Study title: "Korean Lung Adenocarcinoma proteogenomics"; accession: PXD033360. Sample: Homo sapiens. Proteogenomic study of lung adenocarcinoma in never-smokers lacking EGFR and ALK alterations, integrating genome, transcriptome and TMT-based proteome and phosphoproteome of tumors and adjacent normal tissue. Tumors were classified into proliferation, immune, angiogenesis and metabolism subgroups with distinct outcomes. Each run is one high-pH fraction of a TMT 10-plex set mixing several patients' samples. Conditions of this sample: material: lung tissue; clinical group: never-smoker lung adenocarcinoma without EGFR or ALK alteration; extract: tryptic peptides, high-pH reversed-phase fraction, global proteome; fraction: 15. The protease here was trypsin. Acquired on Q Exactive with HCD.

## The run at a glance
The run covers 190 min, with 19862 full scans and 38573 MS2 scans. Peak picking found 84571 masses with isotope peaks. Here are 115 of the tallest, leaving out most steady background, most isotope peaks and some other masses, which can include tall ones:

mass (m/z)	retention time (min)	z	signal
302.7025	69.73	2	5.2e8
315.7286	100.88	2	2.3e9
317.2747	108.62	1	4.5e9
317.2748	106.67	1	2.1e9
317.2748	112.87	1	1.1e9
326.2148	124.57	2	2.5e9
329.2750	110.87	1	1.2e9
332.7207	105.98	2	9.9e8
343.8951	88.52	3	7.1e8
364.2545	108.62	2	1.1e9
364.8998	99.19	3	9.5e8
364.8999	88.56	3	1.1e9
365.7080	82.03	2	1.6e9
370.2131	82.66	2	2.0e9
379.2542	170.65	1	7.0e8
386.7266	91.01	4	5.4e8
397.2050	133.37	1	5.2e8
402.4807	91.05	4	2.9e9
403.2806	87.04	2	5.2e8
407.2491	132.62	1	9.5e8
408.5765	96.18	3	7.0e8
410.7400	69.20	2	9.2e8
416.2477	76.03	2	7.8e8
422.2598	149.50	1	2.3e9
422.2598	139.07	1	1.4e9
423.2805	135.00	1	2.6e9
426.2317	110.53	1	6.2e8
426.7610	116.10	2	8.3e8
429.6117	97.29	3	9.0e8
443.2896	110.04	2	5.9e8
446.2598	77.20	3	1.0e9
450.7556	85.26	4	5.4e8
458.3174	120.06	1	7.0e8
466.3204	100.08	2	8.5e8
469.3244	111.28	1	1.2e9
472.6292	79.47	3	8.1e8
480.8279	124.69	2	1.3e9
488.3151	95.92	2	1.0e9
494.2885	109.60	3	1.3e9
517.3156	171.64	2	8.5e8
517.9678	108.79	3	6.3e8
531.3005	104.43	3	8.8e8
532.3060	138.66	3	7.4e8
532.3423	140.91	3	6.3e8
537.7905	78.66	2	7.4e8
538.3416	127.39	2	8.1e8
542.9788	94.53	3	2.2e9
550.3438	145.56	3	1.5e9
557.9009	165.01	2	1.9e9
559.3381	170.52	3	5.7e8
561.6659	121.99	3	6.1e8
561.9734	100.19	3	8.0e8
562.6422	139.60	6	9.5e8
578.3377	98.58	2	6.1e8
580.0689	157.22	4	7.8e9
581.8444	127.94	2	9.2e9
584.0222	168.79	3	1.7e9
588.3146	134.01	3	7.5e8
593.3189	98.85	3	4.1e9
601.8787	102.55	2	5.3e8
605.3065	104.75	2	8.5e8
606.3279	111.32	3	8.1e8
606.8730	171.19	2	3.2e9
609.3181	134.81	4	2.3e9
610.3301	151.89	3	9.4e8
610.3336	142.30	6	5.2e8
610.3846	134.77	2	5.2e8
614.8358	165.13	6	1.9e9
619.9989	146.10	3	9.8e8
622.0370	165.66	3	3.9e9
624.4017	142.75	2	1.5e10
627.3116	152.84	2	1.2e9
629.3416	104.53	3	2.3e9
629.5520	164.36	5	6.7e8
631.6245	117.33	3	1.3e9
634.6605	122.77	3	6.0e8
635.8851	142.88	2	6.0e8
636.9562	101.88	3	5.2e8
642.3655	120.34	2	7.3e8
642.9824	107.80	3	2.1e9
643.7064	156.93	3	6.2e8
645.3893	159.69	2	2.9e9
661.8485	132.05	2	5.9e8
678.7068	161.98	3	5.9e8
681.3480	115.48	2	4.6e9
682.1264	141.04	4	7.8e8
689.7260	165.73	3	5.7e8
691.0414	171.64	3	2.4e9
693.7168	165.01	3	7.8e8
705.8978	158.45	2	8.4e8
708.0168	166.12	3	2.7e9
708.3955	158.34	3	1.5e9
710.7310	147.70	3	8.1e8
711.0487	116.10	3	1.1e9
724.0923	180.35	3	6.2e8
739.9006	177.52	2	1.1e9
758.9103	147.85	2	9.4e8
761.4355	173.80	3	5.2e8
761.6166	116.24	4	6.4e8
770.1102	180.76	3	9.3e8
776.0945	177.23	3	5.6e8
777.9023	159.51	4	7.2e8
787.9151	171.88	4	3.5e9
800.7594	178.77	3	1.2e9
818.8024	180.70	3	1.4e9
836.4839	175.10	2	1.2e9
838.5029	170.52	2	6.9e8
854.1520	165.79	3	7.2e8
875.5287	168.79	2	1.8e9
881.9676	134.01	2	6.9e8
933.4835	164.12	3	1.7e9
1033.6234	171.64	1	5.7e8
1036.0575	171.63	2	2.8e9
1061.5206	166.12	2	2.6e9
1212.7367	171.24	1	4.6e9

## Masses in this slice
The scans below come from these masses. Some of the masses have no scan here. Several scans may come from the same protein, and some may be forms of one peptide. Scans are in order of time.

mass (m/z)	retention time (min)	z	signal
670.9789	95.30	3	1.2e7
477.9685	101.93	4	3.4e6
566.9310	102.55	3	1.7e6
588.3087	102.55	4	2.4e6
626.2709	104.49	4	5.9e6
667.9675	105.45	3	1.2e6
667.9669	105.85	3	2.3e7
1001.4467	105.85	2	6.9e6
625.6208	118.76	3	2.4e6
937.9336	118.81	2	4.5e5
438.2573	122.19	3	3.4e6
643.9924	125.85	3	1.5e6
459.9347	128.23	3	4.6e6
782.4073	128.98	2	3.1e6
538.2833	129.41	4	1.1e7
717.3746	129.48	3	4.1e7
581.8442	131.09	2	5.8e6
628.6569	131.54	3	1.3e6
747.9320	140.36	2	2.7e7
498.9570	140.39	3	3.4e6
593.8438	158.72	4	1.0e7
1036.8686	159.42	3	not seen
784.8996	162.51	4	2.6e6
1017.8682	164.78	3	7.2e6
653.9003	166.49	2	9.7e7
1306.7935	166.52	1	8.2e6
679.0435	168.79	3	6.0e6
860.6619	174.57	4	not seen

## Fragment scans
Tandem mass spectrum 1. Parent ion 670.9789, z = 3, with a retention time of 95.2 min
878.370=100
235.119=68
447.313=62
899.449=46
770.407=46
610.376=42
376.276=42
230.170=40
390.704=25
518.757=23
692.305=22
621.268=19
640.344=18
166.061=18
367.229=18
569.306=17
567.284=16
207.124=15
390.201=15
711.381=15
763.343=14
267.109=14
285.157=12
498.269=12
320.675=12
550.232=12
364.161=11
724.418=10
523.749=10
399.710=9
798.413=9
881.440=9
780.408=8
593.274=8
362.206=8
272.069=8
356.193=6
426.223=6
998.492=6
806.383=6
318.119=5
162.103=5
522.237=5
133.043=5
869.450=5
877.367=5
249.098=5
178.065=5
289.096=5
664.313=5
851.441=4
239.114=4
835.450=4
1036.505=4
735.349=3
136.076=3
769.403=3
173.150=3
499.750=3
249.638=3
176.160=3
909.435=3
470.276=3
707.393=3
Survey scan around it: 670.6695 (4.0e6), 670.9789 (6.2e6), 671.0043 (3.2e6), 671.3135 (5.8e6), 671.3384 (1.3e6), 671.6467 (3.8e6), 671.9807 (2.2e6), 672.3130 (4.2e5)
Proposed sequence: [+229.1629]-C[+57.0215]C[+57.0215]AAADPHEC[+57.0215]YAK[+229.1629]
Match confidence: 0.99
Matched peaks: 133.04 imm C(cam) | 136.08 imm Y | 207.12 PH-CO internal | 230.17 tag ion | 235.12 PH internal | 239.11 HE-CO internal | 249.10 HE-H2O internal | 267.11 HE internal | 362.21 a1 | 364.16 PHE internal | 376.28 y1 | 390.20 b1 | 447.31 y2 | 518.76 y6++ | 522.24 a2 | 550.23 b2 | 567.28 y7++ | 593.27 a3 | 610.38 y3 | 621.27 b3 | 664.31 a4 | 692.31 b4 | 735.35 a5 | 763.34 b5 | 770.41 y4 | 878.37 b6 | 881.44 y5-H2O | 899.45 y5 | 1036.51 y6

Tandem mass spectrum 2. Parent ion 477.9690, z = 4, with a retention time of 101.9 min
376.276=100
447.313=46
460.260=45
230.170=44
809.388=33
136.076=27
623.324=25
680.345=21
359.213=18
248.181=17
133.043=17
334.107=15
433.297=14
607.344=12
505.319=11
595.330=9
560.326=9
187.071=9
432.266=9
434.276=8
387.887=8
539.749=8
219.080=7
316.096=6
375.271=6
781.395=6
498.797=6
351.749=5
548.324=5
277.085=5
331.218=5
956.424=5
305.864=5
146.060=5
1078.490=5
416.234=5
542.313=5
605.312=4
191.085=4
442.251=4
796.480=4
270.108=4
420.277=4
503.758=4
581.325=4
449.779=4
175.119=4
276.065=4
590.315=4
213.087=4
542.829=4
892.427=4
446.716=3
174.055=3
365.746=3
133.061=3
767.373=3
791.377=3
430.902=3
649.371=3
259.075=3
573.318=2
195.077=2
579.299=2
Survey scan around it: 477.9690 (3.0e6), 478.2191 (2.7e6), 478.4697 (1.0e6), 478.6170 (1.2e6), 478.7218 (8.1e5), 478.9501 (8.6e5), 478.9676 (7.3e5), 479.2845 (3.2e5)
Proposed sequence: [+229.1629]-ETYGEM[+15.9949]ADC[+57.0215]C[+57.0215]AK[+229.1629]
Match confidence: 0.99
Matched peaks: 133.04 imm C(cam) | 136.08 imm Y | 187.07 GE internal | 191.09 M[+15.9949]A-CO internal | 219.08 M[+15.9949]A internal | 230.17 tag ion | 259.08 EM[+15.9949]-H2O internal | 276.07 DC[+57.0215] internal | 277.09 EM[+15.9949] internal | 316.10 GEM[+15.9949]-H2O internal | 331.22 a1 | 334.11 GEM[+15.9949] internal | 359.21 b1 | 376.28 y1 | 432.27 a2 | 442.25 b2-H2O | 447.31 y2 | 460.26 b2 | 590.32 y3-NH3 | 595.33 a3 | 605.31 b3-H2O | 607.34 y3 | 623.32 b3 | 680.35 b4 | 767.37 y4 | 781.40 a5 | 791.38 b5-H2O | 809.39 b5 | 892.43 b6-CH4SO | 956.42 b6 | 1078.49 b8-CH4SO

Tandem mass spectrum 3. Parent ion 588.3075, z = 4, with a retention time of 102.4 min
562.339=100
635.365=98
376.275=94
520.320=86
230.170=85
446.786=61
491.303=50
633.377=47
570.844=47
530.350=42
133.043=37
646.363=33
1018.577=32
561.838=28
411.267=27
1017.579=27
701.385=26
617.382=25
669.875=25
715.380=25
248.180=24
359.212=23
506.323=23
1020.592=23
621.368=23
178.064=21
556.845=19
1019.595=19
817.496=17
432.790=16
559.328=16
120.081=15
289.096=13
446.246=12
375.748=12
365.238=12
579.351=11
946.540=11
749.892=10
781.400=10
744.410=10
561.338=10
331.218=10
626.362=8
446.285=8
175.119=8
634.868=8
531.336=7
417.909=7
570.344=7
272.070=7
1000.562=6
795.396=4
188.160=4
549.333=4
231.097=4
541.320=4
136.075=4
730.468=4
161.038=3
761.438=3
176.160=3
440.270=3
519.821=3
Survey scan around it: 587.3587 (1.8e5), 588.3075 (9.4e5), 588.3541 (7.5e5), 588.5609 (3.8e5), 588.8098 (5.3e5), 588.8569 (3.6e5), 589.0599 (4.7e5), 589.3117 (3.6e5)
Proposed sequence: [+229.1629]-YK[+229.1629]AAFTEC[+57.0215]C[+57.0215]QAADK[+229.1629]
Match confidence: 0.99
Matched peaks: 120.08 imm F | 133.04 imm C(cam) | 136.08 imm Y | 230.17 tag ion | 231.10 TE internal | 289.10 C[+57.0215]Q internal | 365.24 a1 | 375.75 b2++ | 376.28 y1 | 411.27 b3++ | 446.79 b4++ | 491.30 y2 | 520.32 b5++ | 561.84 b6-H2O++ | 562.34 y3 | 570.84 b6++ | 626.36 b7-H2O++ | 633.38 y4 | 635.37 b7++ | 715.38 b8++ | 744.41 y5-NH3 | 761.44 y5 | 795.40 b9++

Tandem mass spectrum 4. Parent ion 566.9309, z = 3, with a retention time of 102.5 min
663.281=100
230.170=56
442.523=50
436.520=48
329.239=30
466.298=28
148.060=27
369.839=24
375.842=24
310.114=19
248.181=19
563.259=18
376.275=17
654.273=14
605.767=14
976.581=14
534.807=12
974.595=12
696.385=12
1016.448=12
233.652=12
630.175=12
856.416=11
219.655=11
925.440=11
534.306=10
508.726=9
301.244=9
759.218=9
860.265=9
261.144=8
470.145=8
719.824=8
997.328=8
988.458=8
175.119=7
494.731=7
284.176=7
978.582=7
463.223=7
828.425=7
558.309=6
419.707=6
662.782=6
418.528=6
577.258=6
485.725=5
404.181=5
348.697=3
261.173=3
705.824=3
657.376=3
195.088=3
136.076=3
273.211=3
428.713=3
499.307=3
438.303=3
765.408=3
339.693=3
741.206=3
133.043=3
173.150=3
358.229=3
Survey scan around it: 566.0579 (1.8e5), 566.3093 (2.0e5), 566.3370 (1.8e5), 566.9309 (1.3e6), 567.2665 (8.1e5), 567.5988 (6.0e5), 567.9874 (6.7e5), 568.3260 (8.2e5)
Proposed sequence: [+229.1629]-VHTEC[+57.0215]C[+57.0215]HGDLLE
Match confidence: 0.99
Matched peaks: 133.04 imm C(cam) | 148.06 y1 | 230.17 tag ion | 233.65 b2++ | 261.14 y2 | 284.18 b3++ | 301.24 a1 | 310.11 HGD internal | 329.24 b1 | 339.69 b4-H2O++ | 348.70 b4++ | 419.71 b5-H2O++ | 428.71 b5++ | 438.30 a2 | 466.30 b2 | 470.15 C[+57.0215]HGD internal | 508.73 b6++ | 577.26 b7++ | 605.77 b8++ | 654.27 b9-H2O++ | 663.28 b9++ | 696.39 b4 | 719.82 b10++ | 828.43 a5 | 856.42 b5 | 988.46 a6 | 1016.45 b6

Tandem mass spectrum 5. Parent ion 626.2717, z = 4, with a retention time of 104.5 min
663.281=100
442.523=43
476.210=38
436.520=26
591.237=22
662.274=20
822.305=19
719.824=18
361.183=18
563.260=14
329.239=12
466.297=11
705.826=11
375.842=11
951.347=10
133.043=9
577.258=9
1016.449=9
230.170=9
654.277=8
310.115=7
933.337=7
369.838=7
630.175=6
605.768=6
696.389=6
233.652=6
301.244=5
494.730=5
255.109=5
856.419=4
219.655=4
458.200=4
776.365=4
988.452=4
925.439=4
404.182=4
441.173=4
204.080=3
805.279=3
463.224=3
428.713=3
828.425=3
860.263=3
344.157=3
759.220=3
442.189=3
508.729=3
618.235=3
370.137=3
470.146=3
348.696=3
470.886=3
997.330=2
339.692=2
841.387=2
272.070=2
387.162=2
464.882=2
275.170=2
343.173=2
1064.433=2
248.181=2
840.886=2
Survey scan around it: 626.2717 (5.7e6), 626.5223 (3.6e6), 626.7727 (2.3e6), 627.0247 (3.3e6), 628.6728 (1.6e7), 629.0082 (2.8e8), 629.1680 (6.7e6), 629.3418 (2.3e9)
Compared with scan 4, the neutral mass is about 803.29 Da heavier. Shared peaks include scan 4's b5, b5++, b6, b6++, b7++, b8++, b9++ and b10++. Shifted by that mass: scan 4's y1 to 951.35 (y8 here), y2 to 1064.43 (y9 here).
Proposed sequence: [+229.1629]-VHTEC[+57.0215]C[+57.0215]HGDLLEC[+57.0215]ADDRAD
Match confidence: 0.99
Matched peaks: 133.04 imm C(cam) | 230.17 tag ion | 233.65 b2++ | 275.17 b3-H2O++ | 301.24 a1 | 310.12 HGD internal | 329.24 b1 | 339.69 b4-H2O++ | 343.17 y3-H2O | 344.16 y3-NH3 | 348.70 b4++ | 361.18 y3 | 387.16 DDR internal | 404.18 b8+++ | 428.71 b5++ | 442.52 b9+++ | 458.20 y4-H2O | 466.30 b2 | 470.15 C[+57.0215]HGD internal | 476.21 y4 | 508.73 b6++ | 577.26 b7++ | 591.24 y5 | 605.77 b8++ | 654.28 b9-H2O++ | 662.27 y6 | 663.28 b9++ | 696.39 b4 | 719.82 b10++ | 776.37 b11++ | 805.28 y7-NH3 | 822.31 y7 | 828.43 a5 | 840.89 b12++ | 841.39 b12++ M+1 | 856.42 b5 | 933.34 y8-H2O | 951.35 y8 | 988.45 a6 | 1016.45 b6 | 1064.43 y9

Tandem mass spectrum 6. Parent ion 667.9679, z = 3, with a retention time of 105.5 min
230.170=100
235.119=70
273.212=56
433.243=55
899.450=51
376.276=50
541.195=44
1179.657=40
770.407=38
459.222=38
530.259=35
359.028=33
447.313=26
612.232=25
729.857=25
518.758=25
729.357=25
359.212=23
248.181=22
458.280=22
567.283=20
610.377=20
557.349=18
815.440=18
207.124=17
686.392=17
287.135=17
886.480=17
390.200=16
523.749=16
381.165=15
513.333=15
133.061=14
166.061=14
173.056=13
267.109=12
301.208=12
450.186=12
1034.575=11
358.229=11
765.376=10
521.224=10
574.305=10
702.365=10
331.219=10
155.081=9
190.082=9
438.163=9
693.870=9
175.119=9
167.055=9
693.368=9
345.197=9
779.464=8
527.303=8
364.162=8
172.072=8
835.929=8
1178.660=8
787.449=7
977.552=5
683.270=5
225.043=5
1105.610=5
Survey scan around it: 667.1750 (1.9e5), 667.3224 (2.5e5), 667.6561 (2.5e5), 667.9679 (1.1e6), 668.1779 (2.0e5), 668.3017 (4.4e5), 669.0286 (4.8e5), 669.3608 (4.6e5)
Compared with scan 1, this peptide measures about 9.03 Da lighter. Shared peaks include scan 1's b1, y1, y2, y3, y4, y5, y6++ and y7++. Moved by the same mass: scan 1's b2 to 541.20, b3 to 612.23, b4 to 683.27.
Proposed sequence: [+229.1629]-C[+57.0215]C[+47.9847]AAADPHEC[+57.0215]YAK[+229.1629]
Match confidence: 0.90
Matched peaks: 230.17 tag ion | 364.16 PHE internal | 376.28 y1 | 390.20 b1 | 447.31 y2 | 518.76 y6++ | 541.20 b2 | 567.28 y7++ | 610.38 y3 | 612.23 b3 | 683.27 b4 | 770.41 y4 | 899.45 y5

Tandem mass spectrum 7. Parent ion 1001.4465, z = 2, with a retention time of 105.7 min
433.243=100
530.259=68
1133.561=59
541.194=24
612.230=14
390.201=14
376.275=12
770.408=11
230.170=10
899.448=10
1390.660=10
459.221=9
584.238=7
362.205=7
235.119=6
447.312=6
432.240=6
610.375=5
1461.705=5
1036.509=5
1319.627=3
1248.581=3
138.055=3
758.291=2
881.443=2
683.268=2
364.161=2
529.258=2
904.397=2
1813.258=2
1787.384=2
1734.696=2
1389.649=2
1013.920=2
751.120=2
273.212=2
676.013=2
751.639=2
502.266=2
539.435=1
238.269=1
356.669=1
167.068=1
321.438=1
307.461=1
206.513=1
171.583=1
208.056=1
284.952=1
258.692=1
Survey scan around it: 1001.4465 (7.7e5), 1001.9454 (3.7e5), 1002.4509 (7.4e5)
Same neutral mass as scan 6, at another charge and at about the same time. Shared peaks include scan 6's b2, b3, b4, y1, y2, y3, y4 and y5.
Proposed sequence: [+229.1629]-C[+57.0215]C[+47.9847]AAADPHEC[+57.0215]YAK[+229.1629]
Match confidence: 0.90
Matched peaks: 230.17 tag ion | 235.12 PH internal | 362.21 a1 | 364.16 PHE internal | 376.28 y1 | 390.20 b1 | 447.31 y2 | 541.19 b2 | 584.24 a3 | 610.38 y3 | 612.23 b3 | 683.27 b4 | 758.29 PHEC[+57.0215]YA internal | 770.41 y4 | 881.44 y5-H2O | 899.45 y5 | 1036.51 y6 | 1133.56 y7 | 1248.58 y8 | 1319.63 y9 | 1390.66 y10 | 1461.71 y11

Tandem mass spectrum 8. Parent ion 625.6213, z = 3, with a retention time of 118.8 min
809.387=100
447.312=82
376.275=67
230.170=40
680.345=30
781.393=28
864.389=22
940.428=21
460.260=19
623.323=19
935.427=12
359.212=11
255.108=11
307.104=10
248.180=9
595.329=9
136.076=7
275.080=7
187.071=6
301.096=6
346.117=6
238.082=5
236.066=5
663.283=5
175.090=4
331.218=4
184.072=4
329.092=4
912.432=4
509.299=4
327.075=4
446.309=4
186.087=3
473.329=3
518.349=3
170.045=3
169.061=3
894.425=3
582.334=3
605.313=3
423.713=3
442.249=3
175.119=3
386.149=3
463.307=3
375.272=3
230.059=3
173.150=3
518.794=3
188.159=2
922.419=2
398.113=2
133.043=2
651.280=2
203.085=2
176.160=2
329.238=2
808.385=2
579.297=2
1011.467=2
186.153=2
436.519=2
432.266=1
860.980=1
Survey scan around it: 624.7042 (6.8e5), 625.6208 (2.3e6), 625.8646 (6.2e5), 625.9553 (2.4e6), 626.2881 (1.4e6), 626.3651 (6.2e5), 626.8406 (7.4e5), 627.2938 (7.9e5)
Relative to scan 2, the neutral mass is about 34.00 Da lighter. Shared peaks include that scan's b1, b2, b3, b4, b5, y1 and y2.
Proposed sequence: [+229.1629]-ETYGEMAD[-18.0106]C[+57.0215]C[+57.0215]AK[+229.1629]
Match confidence: 0.90
Matched peaks: 133.04 imm C(cam) | 136.08 imm Y | 169.06 AD[-18.0106] internal | 175.09 MA-CO internal | 187.07 GE internal | 203.09 MA internal | 230.17 tag ion | 329.09 AD[-18.0106]C[+57.0215] internal | 331.22 a1 | 359.21 b1 | 376.28 y1 | 432.27 a2 | 442.25 b2-H2O | 447.31 y2 | 460.26 b2 | 595.33 a3 | 605.31 b3-H2O | 623.32 b3 | 680.35 b4 | 781.39 a5 | 809.39 b5 | 864.39 y5 | 912.43 a6 | 922.42 b6-H2O | 935.43 y6 | 940.43 b6 | 1011.47 b7

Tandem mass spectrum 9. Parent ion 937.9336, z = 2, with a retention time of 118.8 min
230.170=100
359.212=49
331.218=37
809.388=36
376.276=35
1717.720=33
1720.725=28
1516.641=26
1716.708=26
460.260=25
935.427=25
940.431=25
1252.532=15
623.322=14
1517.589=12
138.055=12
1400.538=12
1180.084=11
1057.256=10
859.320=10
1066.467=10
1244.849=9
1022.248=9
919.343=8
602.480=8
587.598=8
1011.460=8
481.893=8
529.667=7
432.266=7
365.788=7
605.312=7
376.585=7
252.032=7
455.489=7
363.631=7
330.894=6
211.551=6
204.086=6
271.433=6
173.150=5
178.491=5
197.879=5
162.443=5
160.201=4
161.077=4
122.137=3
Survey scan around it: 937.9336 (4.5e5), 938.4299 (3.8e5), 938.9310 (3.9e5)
The same neutral mass as scan 8, at another charge and at about the same time. Recurring here: scan 8's b1, b2, b3, b5, b6, b7, y1 and y6.
Proposed sequence: [+229.1629]-ETYGEMAD[-18.0106]C[+57.0215]C[+57.0215]AK[+229.1629]
Match confidence: 0.85
Runners-up: anything else [0.15]
Matched peaks: 230.17 tag ion | 331.22 a1 | 359.21 b1 | 376.28 y1 | 432.27 a2 | 460.26 b2 | 605.31 b3-H2O | 623.32 b3 | 809.39 b5 | 935.43 y6 | 940.43 b6 | 1011.46 b7 | 1066.47 y7 | 1252.53 y9 | 1516.64 y11

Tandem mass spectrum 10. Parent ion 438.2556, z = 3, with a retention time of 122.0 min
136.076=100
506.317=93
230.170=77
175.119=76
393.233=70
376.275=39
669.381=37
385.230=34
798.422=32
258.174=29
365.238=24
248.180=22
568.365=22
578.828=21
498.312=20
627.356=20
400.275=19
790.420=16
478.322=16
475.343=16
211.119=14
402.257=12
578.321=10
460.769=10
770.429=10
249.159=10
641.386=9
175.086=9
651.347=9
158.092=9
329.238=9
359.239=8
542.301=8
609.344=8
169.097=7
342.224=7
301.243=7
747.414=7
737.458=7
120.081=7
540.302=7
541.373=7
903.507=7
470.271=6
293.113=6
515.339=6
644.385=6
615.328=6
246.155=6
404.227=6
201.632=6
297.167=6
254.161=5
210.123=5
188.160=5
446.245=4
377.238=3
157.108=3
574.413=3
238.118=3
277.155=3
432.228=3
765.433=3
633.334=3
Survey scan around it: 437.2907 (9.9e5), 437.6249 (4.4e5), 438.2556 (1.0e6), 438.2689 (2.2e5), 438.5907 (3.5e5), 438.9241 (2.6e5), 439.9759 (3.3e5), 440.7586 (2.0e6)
Proposed sequence: [+229.1629]-YLYEIARR
Match confidence: 0.99
Matched peaks: 136.08 imm Y | 157.11 y1-H2O | 158.09 y1-NH3 | 175.12 y1 | 201.63 y3++ | 230.17 tag ion | 249.16 LY-CO internal | 258.17 y4++ | 277.16 LY internal | 293.11 YE internal | 365.24 a1 | 385.23 y3-NH3 | 393.23 b1 | 402.26 y3 | 404.23 y6++ | 460.77 y7++ | 470.27 EIAR internal | 478.32 a2 | 498.31 y4-NH3 | 506.32 b2 | 515.34 y4 | 627.36 y5-NH3 | 641.39 a3 | 644.39 y5 | 669.38 b3 | 770.43 a4 | 790.42 y6-NH3 | 798.42 b4 | 903.51 y7-NH3

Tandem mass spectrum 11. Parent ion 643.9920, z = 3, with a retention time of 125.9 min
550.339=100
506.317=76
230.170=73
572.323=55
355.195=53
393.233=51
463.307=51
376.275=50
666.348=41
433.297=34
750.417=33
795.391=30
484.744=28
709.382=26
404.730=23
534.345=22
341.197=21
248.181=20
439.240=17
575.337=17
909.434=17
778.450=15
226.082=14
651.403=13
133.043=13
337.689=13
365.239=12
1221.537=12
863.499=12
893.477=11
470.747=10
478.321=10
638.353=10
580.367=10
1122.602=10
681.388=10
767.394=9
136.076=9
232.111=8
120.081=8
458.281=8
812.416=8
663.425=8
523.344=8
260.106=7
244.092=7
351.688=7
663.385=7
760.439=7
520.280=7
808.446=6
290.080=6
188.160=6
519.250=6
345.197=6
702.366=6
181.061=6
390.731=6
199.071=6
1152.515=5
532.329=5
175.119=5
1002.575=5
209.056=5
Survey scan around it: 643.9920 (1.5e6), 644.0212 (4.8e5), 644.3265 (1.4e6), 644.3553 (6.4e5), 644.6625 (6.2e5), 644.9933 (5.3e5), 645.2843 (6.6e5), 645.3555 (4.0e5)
Proposed sequence: [+229.1629]-YIC[+57.0215]ENQDS[+27.9949]ISSK[+229.1629]
Match confidence: 0.90
Matched peaks: 133.04 imm C(cam) | 136.08 imm Y | 226.08 EN-H2O internal | 230.17 tag ion | 244.09 EN internal | 290.08 C[+57.0215]E internal | 365.24 a1 | 376.28 y1 | 393.23 b1 | 463.31 y2 | 478.32 a2 | 506.32 b2 | 532.33 y3-H2O | 550.34 y3 | 638.35 a3 | 663.43 y4 | 666.35 b3 | 760.44 y5-H2O | 767.39 a4 | 778.45 y5 | 795.39 b4 | 893.48 y6 | 909.43 b5 | 1152.52 b7

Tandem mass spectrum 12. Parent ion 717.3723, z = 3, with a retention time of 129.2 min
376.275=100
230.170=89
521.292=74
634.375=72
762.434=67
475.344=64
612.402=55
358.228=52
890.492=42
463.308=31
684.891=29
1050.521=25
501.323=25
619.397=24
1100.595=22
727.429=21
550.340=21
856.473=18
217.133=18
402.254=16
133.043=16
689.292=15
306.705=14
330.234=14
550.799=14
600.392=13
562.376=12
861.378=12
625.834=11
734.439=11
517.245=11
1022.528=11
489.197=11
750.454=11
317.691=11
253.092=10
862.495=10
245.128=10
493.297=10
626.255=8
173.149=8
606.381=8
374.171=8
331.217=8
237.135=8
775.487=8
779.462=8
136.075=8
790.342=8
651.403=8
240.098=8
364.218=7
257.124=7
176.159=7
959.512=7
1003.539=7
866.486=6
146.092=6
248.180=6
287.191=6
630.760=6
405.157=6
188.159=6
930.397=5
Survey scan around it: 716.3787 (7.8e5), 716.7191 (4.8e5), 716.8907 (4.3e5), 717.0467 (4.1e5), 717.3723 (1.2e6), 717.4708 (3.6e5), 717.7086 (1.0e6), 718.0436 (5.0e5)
Proposed sequence: [+229.1629]-QYLQQC[+57.0215]PFEDHVK[+229.1629]
Match confidence: 0.99
Matched peaks: 133.04 imm C(cam) | 136.08 imm Y | 217.13 PF-CO internal | 230.17 tag ion | 237.14 HV internal | 245.13 PF internal | 253.09 DH internal | 257.12 QQ internal | 306.71 y3++ | 330.23 a1 | 358.23 b1 | 364.22 y4++ | 374.17 PFE internal | 376.28 y1 | 405.16 C[+57.0215]PF internal | 475.34 y2 | 489.20 PFED internal | 493.30 a2 | 521.29 b2 | 550.80 y7++ | 606.38 a3 | 612.40 y3 | 626.26 PFEDH internal | 634.38 b3 | 727.43 y4 | 734.44 a4 | 762.43 b4 | 856.47 y5 | 862.50 a5 | 890.49 b5 | 1003.54 y6 | 1022.53 a6 | 1050.52 b6 | 1100.60 y7

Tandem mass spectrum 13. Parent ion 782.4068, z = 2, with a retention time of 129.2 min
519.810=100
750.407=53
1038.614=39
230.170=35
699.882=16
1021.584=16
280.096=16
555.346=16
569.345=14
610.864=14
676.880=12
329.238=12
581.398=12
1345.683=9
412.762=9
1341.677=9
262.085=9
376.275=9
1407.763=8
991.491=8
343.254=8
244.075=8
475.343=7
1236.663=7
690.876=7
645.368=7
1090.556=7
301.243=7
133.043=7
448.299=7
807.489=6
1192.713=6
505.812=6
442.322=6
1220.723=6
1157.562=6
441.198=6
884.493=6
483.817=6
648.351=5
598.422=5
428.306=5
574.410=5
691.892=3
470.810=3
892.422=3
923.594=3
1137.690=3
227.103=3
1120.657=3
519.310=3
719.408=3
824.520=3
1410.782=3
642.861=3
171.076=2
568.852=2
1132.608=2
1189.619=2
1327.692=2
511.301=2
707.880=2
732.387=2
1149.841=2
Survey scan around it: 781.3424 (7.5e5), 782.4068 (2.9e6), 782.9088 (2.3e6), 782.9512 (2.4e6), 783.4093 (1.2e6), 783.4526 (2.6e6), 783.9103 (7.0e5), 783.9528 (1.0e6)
Proposed sequence: [+229.1629]-LVRPEVDVM[+15.9949]C[+57.0215]T
Match confidence: 0.99
Matched peaks: 133.04 imm C(cam) | 227.10 PE internal | 230.17 tag ion | 262.09 y2-H2O | 280.10 y2 | 343.25 b1 | 412.76 b5++ | 441.20 PEVD internal | 442.32 b2 | 511.30 b7-NH3++ | 519.81 b7++ | 569.35 b8++ | 581.40 b3-NH3 | 598.42 b3 | 642.86 b9++ | 750.41 precursor-CH4SO++ | 807.49 b5-NH3 | 824.52 b5 | 923.59 b6 | 1021.58 b7-NH3 | 1038.61 b7 | 1120.66 b8-NH3 | 1137.69 b8 | 1157.56 y10-CH4SO | 1220.72 b9-CH4SO

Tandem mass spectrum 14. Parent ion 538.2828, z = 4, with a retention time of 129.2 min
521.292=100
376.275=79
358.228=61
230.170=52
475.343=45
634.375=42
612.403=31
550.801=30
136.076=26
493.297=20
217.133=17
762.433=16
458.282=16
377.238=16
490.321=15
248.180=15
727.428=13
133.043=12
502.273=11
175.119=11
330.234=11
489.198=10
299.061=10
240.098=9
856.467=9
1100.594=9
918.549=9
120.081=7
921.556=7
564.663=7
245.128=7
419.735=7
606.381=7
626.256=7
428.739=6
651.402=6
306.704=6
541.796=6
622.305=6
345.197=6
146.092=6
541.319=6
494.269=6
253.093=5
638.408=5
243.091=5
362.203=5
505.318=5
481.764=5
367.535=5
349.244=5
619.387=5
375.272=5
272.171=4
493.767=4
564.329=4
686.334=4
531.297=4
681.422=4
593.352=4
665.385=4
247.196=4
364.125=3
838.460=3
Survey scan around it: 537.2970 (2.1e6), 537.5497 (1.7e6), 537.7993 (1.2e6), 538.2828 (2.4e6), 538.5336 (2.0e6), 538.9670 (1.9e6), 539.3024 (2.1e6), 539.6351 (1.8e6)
Same neutral mass as scan 12, in a different charge state and at about the same time. The peaks in common include that scan's y1, y2, y3, y3++, y4, y5, y7 and y7++.
Proposed sequence: [+229.1629]-QYLQQC[+57.0215]PFEDHVK[+229.1629]
Match confidence: 0.99
Matched peaks: 120.08 imm F | 133.04 imm C(cam) | 136.08 imm Y | 217.13 PF-CO internal | 230.17 tag ion | 245.13 PF internal | 253.09 DH internal | 306.70 y3++ | 330.23 a1 | 358.23 b1 | 367.54 y7+++ | 376.28 y1 | 419.74 y5-H2O++ | 428.74 y5++ | 475.34 y2 | 489.20 PFED internal | 493.30 a2 | 502.27 y6++ | 521.29 b2 | 541.80 y7-H2O++ | 550.80 y7++ | 606.38 a3 | 612.40 y3 | 622.31 y8-NH3++ | 626.26 PFEDH internal | 634.38 b3 | 686.33 y9-NH3++ | 727.43 y4 | 762.43 b4 | 838.46 y5-H2O | 856.47 y5 | 1100.59 y7

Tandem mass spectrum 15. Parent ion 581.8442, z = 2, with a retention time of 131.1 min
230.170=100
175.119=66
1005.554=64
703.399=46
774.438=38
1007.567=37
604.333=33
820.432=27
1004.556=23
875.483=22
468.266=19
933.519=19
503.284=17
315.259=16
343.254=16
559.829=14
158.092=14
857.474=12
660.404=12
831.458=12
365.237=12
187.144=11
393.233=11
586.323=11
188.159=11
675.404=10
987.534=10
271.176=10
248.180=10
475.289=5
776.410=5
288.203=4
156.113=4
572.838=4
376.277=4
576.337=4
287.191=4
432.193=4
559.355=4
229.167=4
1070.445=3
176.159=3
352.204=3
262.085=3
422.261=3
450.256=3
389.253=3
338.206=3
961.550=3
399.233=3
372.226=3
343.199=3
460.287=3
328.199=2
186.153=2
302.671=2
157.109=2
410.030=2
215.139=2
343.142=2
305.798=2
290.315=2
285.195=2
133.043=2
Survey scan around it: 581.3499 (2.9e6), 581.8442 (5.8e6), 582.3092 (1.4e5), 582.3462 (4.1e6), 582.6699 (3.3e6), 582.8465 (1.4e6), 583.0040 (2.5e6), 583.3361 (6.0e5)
Proposed sequence: [+229.1629]-LC[+57.0215]TVATLR
Match confidence: 0.99
Matched peaks: 133.04 imm C(cam) | 157.11 y1-H2O | 158.09 y1-NH3 | 175.12 y1 | 187.14 TL-CO internal | 215.14 TL internal | 230.17 tag ion | 262.09 C[+57.0215]T internal | 271.18 y2-NH3 | 288.20 y2 | 315.26 a1 | 343.25 b1 | 372.23 y3-NH3 | 389.25 y3 | 432.19 C[+57.0215]TVA internal | 460.29 y4 | 475.29 a2 | 503.28 b2 | 559.36 y5 | 572.84 precursor-H2O++ | 576.34 a3 | 586.32 b3-H2O | 604.33 b3 | 660.40 y6 | 675.40 a4 | 703.40 b4 | 774.44 b5 | 820.43 y7 | 857.47 b6-H2O | 875.48 b6

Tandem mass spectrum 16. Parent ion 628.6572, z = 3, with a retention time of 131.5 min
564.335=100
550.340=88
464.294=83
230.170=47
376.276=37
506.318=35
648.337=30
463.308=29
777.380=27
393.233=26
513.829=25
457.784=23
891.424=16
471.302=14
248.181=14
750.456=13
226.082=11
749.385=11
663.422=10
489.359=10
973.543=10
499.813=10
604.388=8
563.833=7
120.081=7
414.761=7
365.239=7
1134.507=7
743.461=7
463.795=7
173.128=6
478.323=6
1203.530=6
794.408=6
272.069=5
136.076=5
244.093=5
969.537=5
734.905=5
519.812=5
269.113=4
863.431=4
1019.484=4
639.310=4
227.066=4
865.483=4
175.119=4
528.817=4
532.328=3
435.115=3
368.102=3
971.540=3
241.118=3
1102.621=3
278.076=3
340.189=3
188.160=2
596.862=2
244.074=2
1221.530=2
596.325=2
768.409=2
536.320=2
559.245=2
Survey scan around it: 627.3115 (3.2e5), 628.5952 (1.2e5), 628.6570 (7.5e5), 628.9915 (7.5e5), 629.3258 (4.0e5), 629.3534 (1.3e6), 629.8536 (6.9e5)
Against scan 11, the neutral mass is about 46.00 Da lighter. The peaks in common include scan 11's b1, b2, y1, y2, y3 and y4.
Proposed sequence: [+229.1629]-YIC[+57.0215]E[-18.0106]NQDSISSK[+229.1629]
Match confidence: 0.90
Matched peaks: 136.08 imm Y | 226.08 E[-18.0106]N internal | 230.17 tag ion | 244.07 C[+57.0215]E[-18.0106]-CO internal | 244.09 QD internal | 272.07 C[+57.0215]E[-18.0106] internal | 365.24 a1 | 376.28 y1 | 393.23 b1 | 463.31 y2 | 478.32 a2 | 506.32 b2 | 532.33 y3-H2O | 550.34 y3 | 648.34 b3-H2O | 663.42 y4 | 749.39 a4 | 750.46 y5 | 777.38 b4 | 863.43 a5 | 865.48 y6 | 891.42 b5 | 1019.48 b6 | 1134.51 b7 | 1203.53 b8-H2O

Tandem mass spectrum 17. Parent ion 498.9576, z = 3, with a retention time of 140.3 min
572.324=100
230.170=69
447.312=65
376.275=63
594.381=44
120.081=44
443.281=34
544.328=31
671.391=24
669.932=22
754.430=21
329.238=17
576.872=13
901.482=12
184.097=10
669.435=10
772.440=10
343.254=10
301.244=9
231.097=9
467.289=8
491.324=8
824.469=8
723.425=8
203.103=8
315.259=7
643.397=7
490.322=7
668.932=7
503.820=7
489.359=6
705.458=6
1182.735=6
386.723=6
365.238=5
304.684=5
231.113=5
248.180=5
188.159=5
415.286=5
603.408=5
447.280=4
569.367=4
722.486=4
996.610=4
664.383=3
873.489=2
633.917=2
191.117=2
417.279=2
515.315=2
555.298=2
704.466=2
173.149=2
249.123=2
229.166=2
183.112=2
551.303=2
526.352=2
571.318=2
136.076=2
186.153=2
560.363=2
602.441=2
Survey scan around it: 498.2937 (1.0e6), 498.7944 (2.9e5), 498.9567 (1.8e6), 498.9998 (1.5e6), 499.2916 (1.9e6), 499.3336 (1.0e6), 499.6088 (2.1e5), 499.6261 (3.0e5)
Proposed sequence: [+229.1629]-VNEVTEFAK[+229.1629]
Match confidence: 0.99
Matched peaks: 120.08 imm F | 203.10 TE-CO internal | 230.17 tag ion | 231.10 TE internal | 301.24 a1 | 329.24 b1 | 376.28 y1 | 415.29 a2 | 443.28 b2 | 447.31 y2 | 544.33 a3 | 555.30 b3-NH3 | 572.32 b3 | 594.38 y3 | 643.40 a4 | 671.39 b4 | 723.43 y4 | 754.43 b5-H2O | 772.44 b5 | 824.47 y5 | 873.49 a6 | 901.48 b6

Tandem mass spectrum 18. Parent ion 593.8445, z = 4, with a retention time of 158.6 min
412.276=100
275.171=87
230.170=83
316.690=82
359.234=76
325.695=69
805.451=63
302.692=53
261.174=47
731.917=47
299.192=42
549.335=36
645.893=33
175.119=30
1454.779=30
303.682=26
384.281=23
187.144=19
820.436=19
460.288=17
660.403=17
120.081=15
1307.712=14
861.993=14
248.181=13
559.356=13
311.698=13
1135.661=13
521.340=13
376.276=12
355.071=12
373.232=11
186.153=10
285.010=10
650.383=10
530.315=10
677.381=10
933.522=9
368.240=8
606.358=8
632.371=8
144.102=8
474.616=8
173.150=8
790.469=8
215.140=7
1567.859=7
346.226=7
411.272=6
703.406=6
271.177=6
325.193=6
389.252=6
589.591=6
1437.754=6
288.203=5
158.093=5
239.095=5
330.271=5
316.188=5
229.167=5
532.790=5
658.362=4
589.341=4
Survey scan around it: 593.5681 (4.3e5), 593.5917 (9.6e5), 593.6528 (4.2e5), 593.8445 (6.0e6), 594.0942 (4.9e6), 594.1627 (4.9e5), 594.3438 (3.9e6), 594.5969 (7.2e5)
Against scan 15, the neutral mass is about 1209.68 Da heavier. The peaks in common include scan 15's y1, y2, y3, y4, y5, y6 and y7.
Proposed sequence: [+229.1629]-S[-18.0106]LHTLFGDK[+229.1629]LC[+57.0215]TVATLR
Match confidence: 0.90
Matched peaks: 120.08 imm F | 158.09 y1-NH3 | 175.12 y1 | 187.14 TL-CO internal | 215.14 TL internal | 230.17 tag ion | 271.18 y2-NH3 | 275.17 b3++ | 288.20 y2 | 299.19 b1 | 316.69 b4-H2O++ | 325.70 b4++ | 373.23 b5-H2O++ | 384.28 a2 | 389.25 y3 | 412.28 b2 | 460.29 y4 | 521.34 a3 | 530.32 GDK[+229.1629] internal | 532.79 b8-H2O++ | 549.34 b3 | 559.36 y5 | 589.34 precursor-H2O++++ | 589.59 precursor-NH3++++ | 632.37 b4-H2O | 645.89 y9++ | 650.38 b4 | 660.40 y6 | 677.38 FGDK[+229.1629] internal | 703.41 y10++ | 731.92 y11++ | 805.45 y12++ | 820.44 y7 | 861.99 y13++ | 933.52 y8

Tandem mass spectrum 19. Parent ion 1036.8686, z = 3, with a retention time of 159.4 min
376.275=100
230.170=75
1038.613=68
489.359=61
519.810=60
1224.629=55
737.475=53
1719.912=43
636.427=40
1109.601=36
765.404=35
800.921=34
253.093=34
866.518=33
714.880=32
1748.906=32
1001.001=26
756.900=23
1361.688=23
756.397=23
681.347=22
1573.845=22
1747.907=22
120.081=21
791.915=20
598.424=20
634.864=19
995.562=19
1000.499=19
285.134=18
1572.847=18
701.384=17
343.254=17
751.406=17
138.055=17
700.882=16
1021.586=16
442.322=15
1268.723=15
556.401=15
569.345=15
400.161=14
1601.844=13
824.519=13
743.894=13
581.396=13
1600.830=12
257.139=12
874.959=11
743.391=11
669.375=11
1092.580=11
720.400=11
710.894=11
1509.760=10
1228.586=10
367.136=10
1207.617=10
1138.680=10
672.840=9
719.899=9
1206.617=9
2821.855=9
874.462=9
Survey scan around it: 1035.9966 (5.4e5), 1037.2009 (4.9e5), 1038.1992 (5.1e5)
Compared with scan 13, the neutral mass is about 1544.78 Da heavier. Shared peaks include scan 13's b1, b2, b3, b5, b7, b7++ and b8++.
Proposed sequence: [+229.1629]-LVRPEVDVMC[+57.0215]TAFHDNEETFLK[+229.1629]
Match confidence: 0.99
Matched peaks: 120.08 imm F | 230.17 tag ion | 253.09 HD internal | 257.14 FH-CO internal | 285.13 FH internal | 343.25 b1 | 367.14 HDN internal | 376.28 y1 | 400.16 FHD internal | 442.32 b2 | 489.36 y2 | 519.81 b7++ | 569.35 b8++ | 581.40 b3-NH3 | 598.42 b3 | 634.86 b9++ | 636.43 y3 | 672.84 y9-NH3++ | 681.35 y9++ | 714.88 b10++ | 737.48 y4 | 756.40 b11-H2O++ | 756.90 b11-H2O++ M+1 | 765.40 b11++ | 791.92 b12-H2O++ | 800.92 b12++ | 824.52 b5 | 866.52 y5 | 874.46 b13++ | 874.96 b13++ M+1 | 995.56 y6 | 1000.50 b15++ | 1001.00 b15++ M+1 | 1021.59 b7-NH3 | 1038.61 b7 | 1092.58 y7-NH3 | 1109.60 y7 | 1206.62 y8-H2O | 1207.62 y8-H2O M+1 | 1224.63 y8 | 1268.72 b9 | 1361.69 y9 | 1572.85 a12 | 1573.85 a12 M+1 | 1600.83 b12 | 1601.84 b12 M+1 | 1719.91 a13 | 1747.91 b13 | 1748.91 b13 M+1

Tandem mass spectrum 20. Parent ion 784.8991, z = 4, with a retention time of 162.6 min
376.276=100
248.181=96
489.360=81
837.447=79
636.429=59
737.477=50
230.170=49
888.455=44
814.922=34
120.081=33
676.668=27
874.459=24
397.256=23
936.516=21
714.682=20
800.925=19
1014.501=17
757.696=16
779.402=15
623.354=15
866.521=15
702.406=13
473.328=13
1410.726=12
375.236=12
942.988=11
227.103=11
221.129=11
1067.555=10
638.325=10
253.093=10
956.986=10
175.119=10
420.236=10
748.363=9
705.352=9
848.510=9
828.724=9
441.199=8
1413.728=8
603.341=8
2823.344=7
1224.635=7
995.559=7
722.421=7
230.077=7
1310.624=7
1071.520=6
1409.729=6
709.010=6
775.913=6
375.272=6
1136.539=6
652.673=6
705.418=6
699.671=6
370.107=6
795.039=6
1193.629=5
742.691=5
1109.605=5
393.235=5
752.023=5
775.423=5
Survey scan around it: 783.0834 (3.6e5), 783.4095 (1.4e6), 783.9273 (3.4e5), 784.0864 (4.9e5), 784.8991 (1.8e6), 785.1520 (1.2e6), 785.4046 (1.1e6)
Compared with scan 19, the neutral mass is about 27.98 Da heavier. Recurring here: scan 19's y1, y2, y3, y4, y5, y6, y7 and y8. Moved by the same mass, divided by the ion's charge: that scan's b11++ to 779.40, b12++ to 814.92, b13++ to 888.46, b15++ to 1014.50.
Proposed sequence: [+229.1629]-LVRPEVDVMC[+57.0215]T[+27.9949]AFHDNEETFLK[+229.1629]
Match confidence: 0.75
Runners-up: anything else [0.25]
Matched peaks: 120.08 imm F | 227.10 PE internal | 230.08 DN internal | 230.17 tag ion | 253.09 HD internal | 376.28 y1 | 441.20 PEVD internal | 489.36 y2 | 636.43 y3 | 638.33 b14+++ | 676.67 b15+++ | 714.68 b16+++ | 737.48 y4 | 757.70 b17+++ | 779.40 b11++ | 814.92 b12++ | 848.51 y5-H2O | 866.52 y5 | 888.46 b13++ | 956.99 b14++ | 995.56 y6 | 1014.50 b15++ | 1071.52 b16++ | 1109.61 y7 | 1224.64 y8

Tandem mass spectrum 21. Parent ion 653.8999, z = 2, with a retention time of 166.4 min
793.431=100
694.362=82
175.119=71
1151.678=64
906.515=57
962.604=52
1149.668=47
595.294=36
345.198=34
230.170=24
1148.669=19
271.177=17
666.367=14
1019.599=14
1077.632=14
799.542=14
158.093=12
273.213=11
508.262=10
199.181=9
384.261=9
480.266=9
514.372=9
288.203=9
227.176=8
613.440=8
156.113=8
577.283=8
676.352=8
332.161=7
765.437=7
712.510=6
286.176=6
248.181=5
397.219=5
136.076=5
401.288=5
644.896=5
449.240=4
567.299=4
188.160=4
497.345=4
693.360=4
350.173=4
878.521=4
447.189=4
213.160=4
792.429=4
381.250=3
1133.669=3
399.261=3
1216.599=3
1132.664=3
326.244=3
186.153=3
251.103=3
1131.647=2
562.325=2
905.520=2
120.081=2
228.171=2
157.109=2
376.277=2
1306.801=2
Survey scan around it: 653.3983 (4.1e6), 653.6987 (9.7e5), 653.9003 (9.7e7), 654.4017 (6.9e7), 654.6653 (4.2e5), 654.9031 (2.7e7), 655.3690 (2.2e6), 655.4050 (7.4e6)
Proposed sequence: [+229.1629]-DYSVVLLLR
Match confidence: 0.99
Matched peaks: 136.08 imm Y | 157.11 y1-H2O | 158.09 y1-NH3 | 175.12 y1 | 199.18 LL-CO internal | 213.16 VL internal | 227.18 LL internal | 230.17 tag ion | 251.10 YS internal | 271.18 y2-NH3 | 286.18 SVV internal | 288.20 y2 | 326.24 VLL internal | 332.16 YSV-H2O internal | 345.20 b1 | 350.17 YSV internal | 384.26 y3-NH3 | 399.26 SVVL internal | 401.29 y3 | 449.24 YSVV internal | 480.27 a2 | 497.35 y4-NH3 | 508.26 b2 | 514.37 y4 | 567.30 a3 | 577.28 b3-H2O | 595.29 b3 | 613.44 y5 | 644.90 precursor-H2O++ | 666.37 a4 | 676.35 b4-H2O | 694.36 b4 | 712.51 y6 | 765.44 a5 | 793.43 b5 | 799.54 y7 | 878.52 a6 | 906.52 b6 | 962.60 y8 | 1019.60 b7 | 1306.80 precursor

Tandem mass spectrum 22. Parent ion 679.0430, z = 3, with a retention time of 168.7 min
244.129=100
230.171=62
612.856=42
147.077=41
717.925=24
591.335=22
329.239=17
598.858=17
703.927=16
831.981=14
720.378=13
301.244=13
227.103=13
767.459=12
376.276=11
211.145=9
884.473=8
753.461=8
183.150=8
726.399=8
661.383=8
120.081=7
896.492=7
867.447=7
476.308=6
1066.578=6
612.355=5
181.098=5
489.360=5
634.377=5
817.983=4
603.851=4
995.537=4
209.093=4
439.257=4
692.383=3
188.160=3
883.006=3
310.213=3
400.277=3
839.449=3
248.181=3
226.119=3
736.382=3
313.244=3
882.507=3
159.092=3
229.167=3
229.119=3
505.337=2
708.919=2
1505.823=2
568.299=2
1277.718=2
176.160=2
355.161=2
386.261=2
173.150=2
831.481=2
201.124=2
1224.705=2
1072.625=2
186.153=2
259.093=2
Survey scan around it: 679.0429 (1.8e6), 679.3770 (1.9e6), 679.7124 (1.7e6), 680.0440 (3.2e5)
Proposed sequence: [+229.1629]-VFDEFK[+229.1629]PLVEEPQ
Match confidence: 0.99
Matched peaks: 120.08 imm F | 147.08 y1 | 183.15 PL-CO internal | 201.12 VE-CO internal | 211.15 PL internal | 226.12 y2-H2O | 227.10 y2-NH3 | 229.12 VE internal | 230.17 tag ion | 244.13 y2 | 259.09 EE internal | 301.24 a1 | 310.21 PLV internal | 329.24 b1 | 355.16 y3-H2O | 439.26 PLVE internal | 476.31 b2 | 505.34 FK[+229.1629] internal | 568.30 PLVEE internal | 591.34 b3 | 603.85 b6-H2O++ | 612.86 b6++ | 634.38 EFK[+229.1629] internal | 661.38 b7++ | 692.38 a4 | 708.92 b8-H2O++ | 717.93 b8++ | 720.38 b4 | 767.46 b9++ | 831.98 b10++ | 839.45 a5 | 867.45 b5 | 1224.71 b6

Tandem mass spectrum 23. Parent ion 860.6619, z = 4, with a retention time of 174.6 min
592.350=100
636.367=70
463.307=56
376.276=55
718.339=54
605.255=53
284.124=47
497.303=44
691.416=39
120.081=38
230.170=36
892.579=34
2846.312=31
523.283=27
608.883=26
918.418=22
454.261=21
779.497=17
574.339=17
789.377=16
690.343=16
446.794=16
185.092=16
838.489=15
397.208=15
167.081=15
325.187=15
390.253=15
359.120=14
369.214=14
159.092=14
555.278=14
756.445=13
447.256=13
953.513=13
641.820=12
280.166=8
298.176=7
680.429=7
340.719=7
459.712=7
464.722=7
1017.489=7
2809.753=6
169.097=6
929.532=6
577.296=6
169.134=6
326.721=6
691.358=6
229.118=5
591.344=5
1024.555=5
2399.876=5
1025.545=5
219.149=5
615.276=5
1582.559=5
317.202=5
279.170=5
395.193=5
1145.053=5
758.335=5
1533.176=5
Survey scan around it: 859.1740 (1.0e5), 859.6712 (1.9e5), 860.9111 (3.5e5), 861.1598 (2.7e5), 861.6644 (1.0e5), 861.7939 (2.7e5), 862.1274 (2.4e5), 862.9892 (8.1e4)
Proposed sequence: [+229.1629]-SHC[+47.9847]IAEVENDEM[+15.9949]PADLPSLAADFVESK[+229.1629]
Match confidence: 0.65
Runners-up: [+229.1629]-SHC[+47.9847]IAEVENDEMPADLP[+15.9949]SLAADFVESK[+229.1629] [0.10]; [+229.1629]-SHC[+47.9847]IAEVENDEMP[+15.9949]ADLPSLAADFVESK[+229.1629] [0.10]
Matched peaks (best match): 120.08 imm F | 167.08 PS-H2O internal | 169.10 PA internal | 185.09 PS internal | 229.12 EV internal | 230.17 tag ion | 280.17 LPS-H2O internal | 284.12 PAD internal | 298.18 LPS internal | 317.20 b1 | 359.12 END internal | 369.21 PSLA internal | 376.28 y1 | 395.19 b5++ | 397.21 PADL internal | 454.26 b2 | 459.71 b6++ | 463.31 y2 | 555.28 PSLAAD internal | 574.34 y3-H2O | 592.35 y3 | 605.26 b3 | 690.34 a4 | 691.42 y4 | 718.34 b4 | 789.38 b5 | 838.49 y5 | 918.42 b6 | 953.51 y6 | 1017.49 b7 | 1024.56 y7

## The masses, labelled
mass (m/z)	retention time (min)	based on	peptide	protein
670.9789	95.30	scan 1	[+229.1629]-C[+57.0215]C[+57.0215]AAADPHEC[+57.0215]YAK[+229.1629]	ALB
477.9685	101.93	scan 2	[+229.1629]-ETYGEM[+15.9949]ADC[+57.0215]C[+57.0215]AK[+229.1629]	ALB
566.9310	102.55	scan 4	[+229.1629]-VHTEC[+57.0215]C[+57.0215]HGDLLE	ALB
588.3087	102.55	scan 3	[+229.1629]-YK[+229.1629]AAFTEC[+57.0215]C[+57.0215]QAADK[+229.1629]	ALB
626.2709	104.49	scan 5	[+229.1629]-VHTEC[+57.0215]C[+57.0215]HGDLLEC[+57.0215]ADDRAD	ALB
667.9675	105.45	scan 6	[+229.1629]-C[+57.0215]C[+47.9847]AAADPHEC[+57.0215]YAK[+229.1629]	ALB
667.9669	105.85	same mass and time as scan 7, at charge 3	[+229.1629]-C[+57.0215]C[+47.9847]AAADPHEC[+57.0215]YAK[+229.1629]	ALB
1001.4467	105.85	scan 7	[+229.1629]-C[+57.0215]C[+47.9847]AAADPHEC[+57.0215]YAK[+229.1629]	ALB
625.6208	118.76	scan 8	[+229.1629]-ETYGEMAD[-18.0106]C[+57.0215]C[+57.0215]AK[+229.1629]	ALB
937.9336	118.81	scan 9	[+229.1629]-ETYGEMAD[-18.0106]C[+57.0215]C[+57.0215]AK[+229.1629]	ALB
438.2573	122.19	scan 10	[+229.1629]-YLYEIARR	ALB
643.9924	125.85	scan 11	[+229.1629]-YIC[+57.0215]ENQDS[+27.9949]ISSK[+229.1629]	ALB
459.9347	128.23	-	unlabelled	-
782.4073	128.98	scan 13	[+229.1629]-LVRPEVDVM[+15.9949]C[+57.0215]T	ALB
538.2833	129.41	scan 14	[+229.1629]-QYLQQC[+57.0215]PFEDHVK[+229.1629]	ALB
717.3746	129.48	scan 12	[+229.1629]-QYLQQC[+57.0215]PFEDHVK[+229.1629]	ALB
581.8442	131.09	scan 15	[+229.1629]-LC[+57.0215]TVATLR	ALB
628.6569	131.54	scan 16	[+229.1629]-YIC[+57.0215]E[-18.0106]NQDSISSK[+229.1629]	ALB
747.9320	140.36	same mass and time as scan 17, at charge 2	[+229.1629]-VNEVTEFAK[+229.1629]	ALB
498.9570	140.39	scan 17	[+229.1629]-VNEVTEFAK[+229.1629]	ALB
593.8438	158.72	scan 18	[+229.1629]-S[-18.0106]LHTLFGDK[+229.1629]LC[+57.0215]TVATLR	ALB
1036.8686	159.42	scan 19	[+229.1629]-LVRPEVDVMC[+57.0215]TAFHDNEETFLK[+229.1629]	ALB
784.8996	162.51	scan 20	[+229.1629]-LVRPEVDVMC[+57.0215]T[+27.9949]AFHDNEETFLK[+229.1629] (uncertain)	ALB, if the peptide is right
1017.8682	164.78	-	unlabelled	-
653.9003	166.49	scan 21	[+229.1629]-DYSVVLLLR	ALB
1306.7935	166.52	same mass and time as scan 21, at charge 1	[+229.1629]-DYSVVLLLR	ALB
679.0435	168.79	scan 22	[+229.1629]-VFDEFK[+229.1629]PLVEEPQ	ALB
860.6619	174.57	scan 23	[+229.1629]-SHC[+47.9847]IAEVENDEM[+15.9949]PADLPSLAADFVESK[+229.1629] (site uncertain)	ALB

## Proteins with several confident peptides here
- Scans 1, 2, 3, 4, 5, 6, 7, 8, 9, 10, 11, 12, 13, 14, 15, 16, 17, 18, 19, 21, 22 and 23: 16 peptides of Albumin (ALB, P02768). These scans cover residues 53-65, 67-75, 89-117, 139-160, 162-169, 185-198, 265-283, 287-298, 311-337, 364-372 and 384-409 of its 609 residues. Scan 20 may belong here too.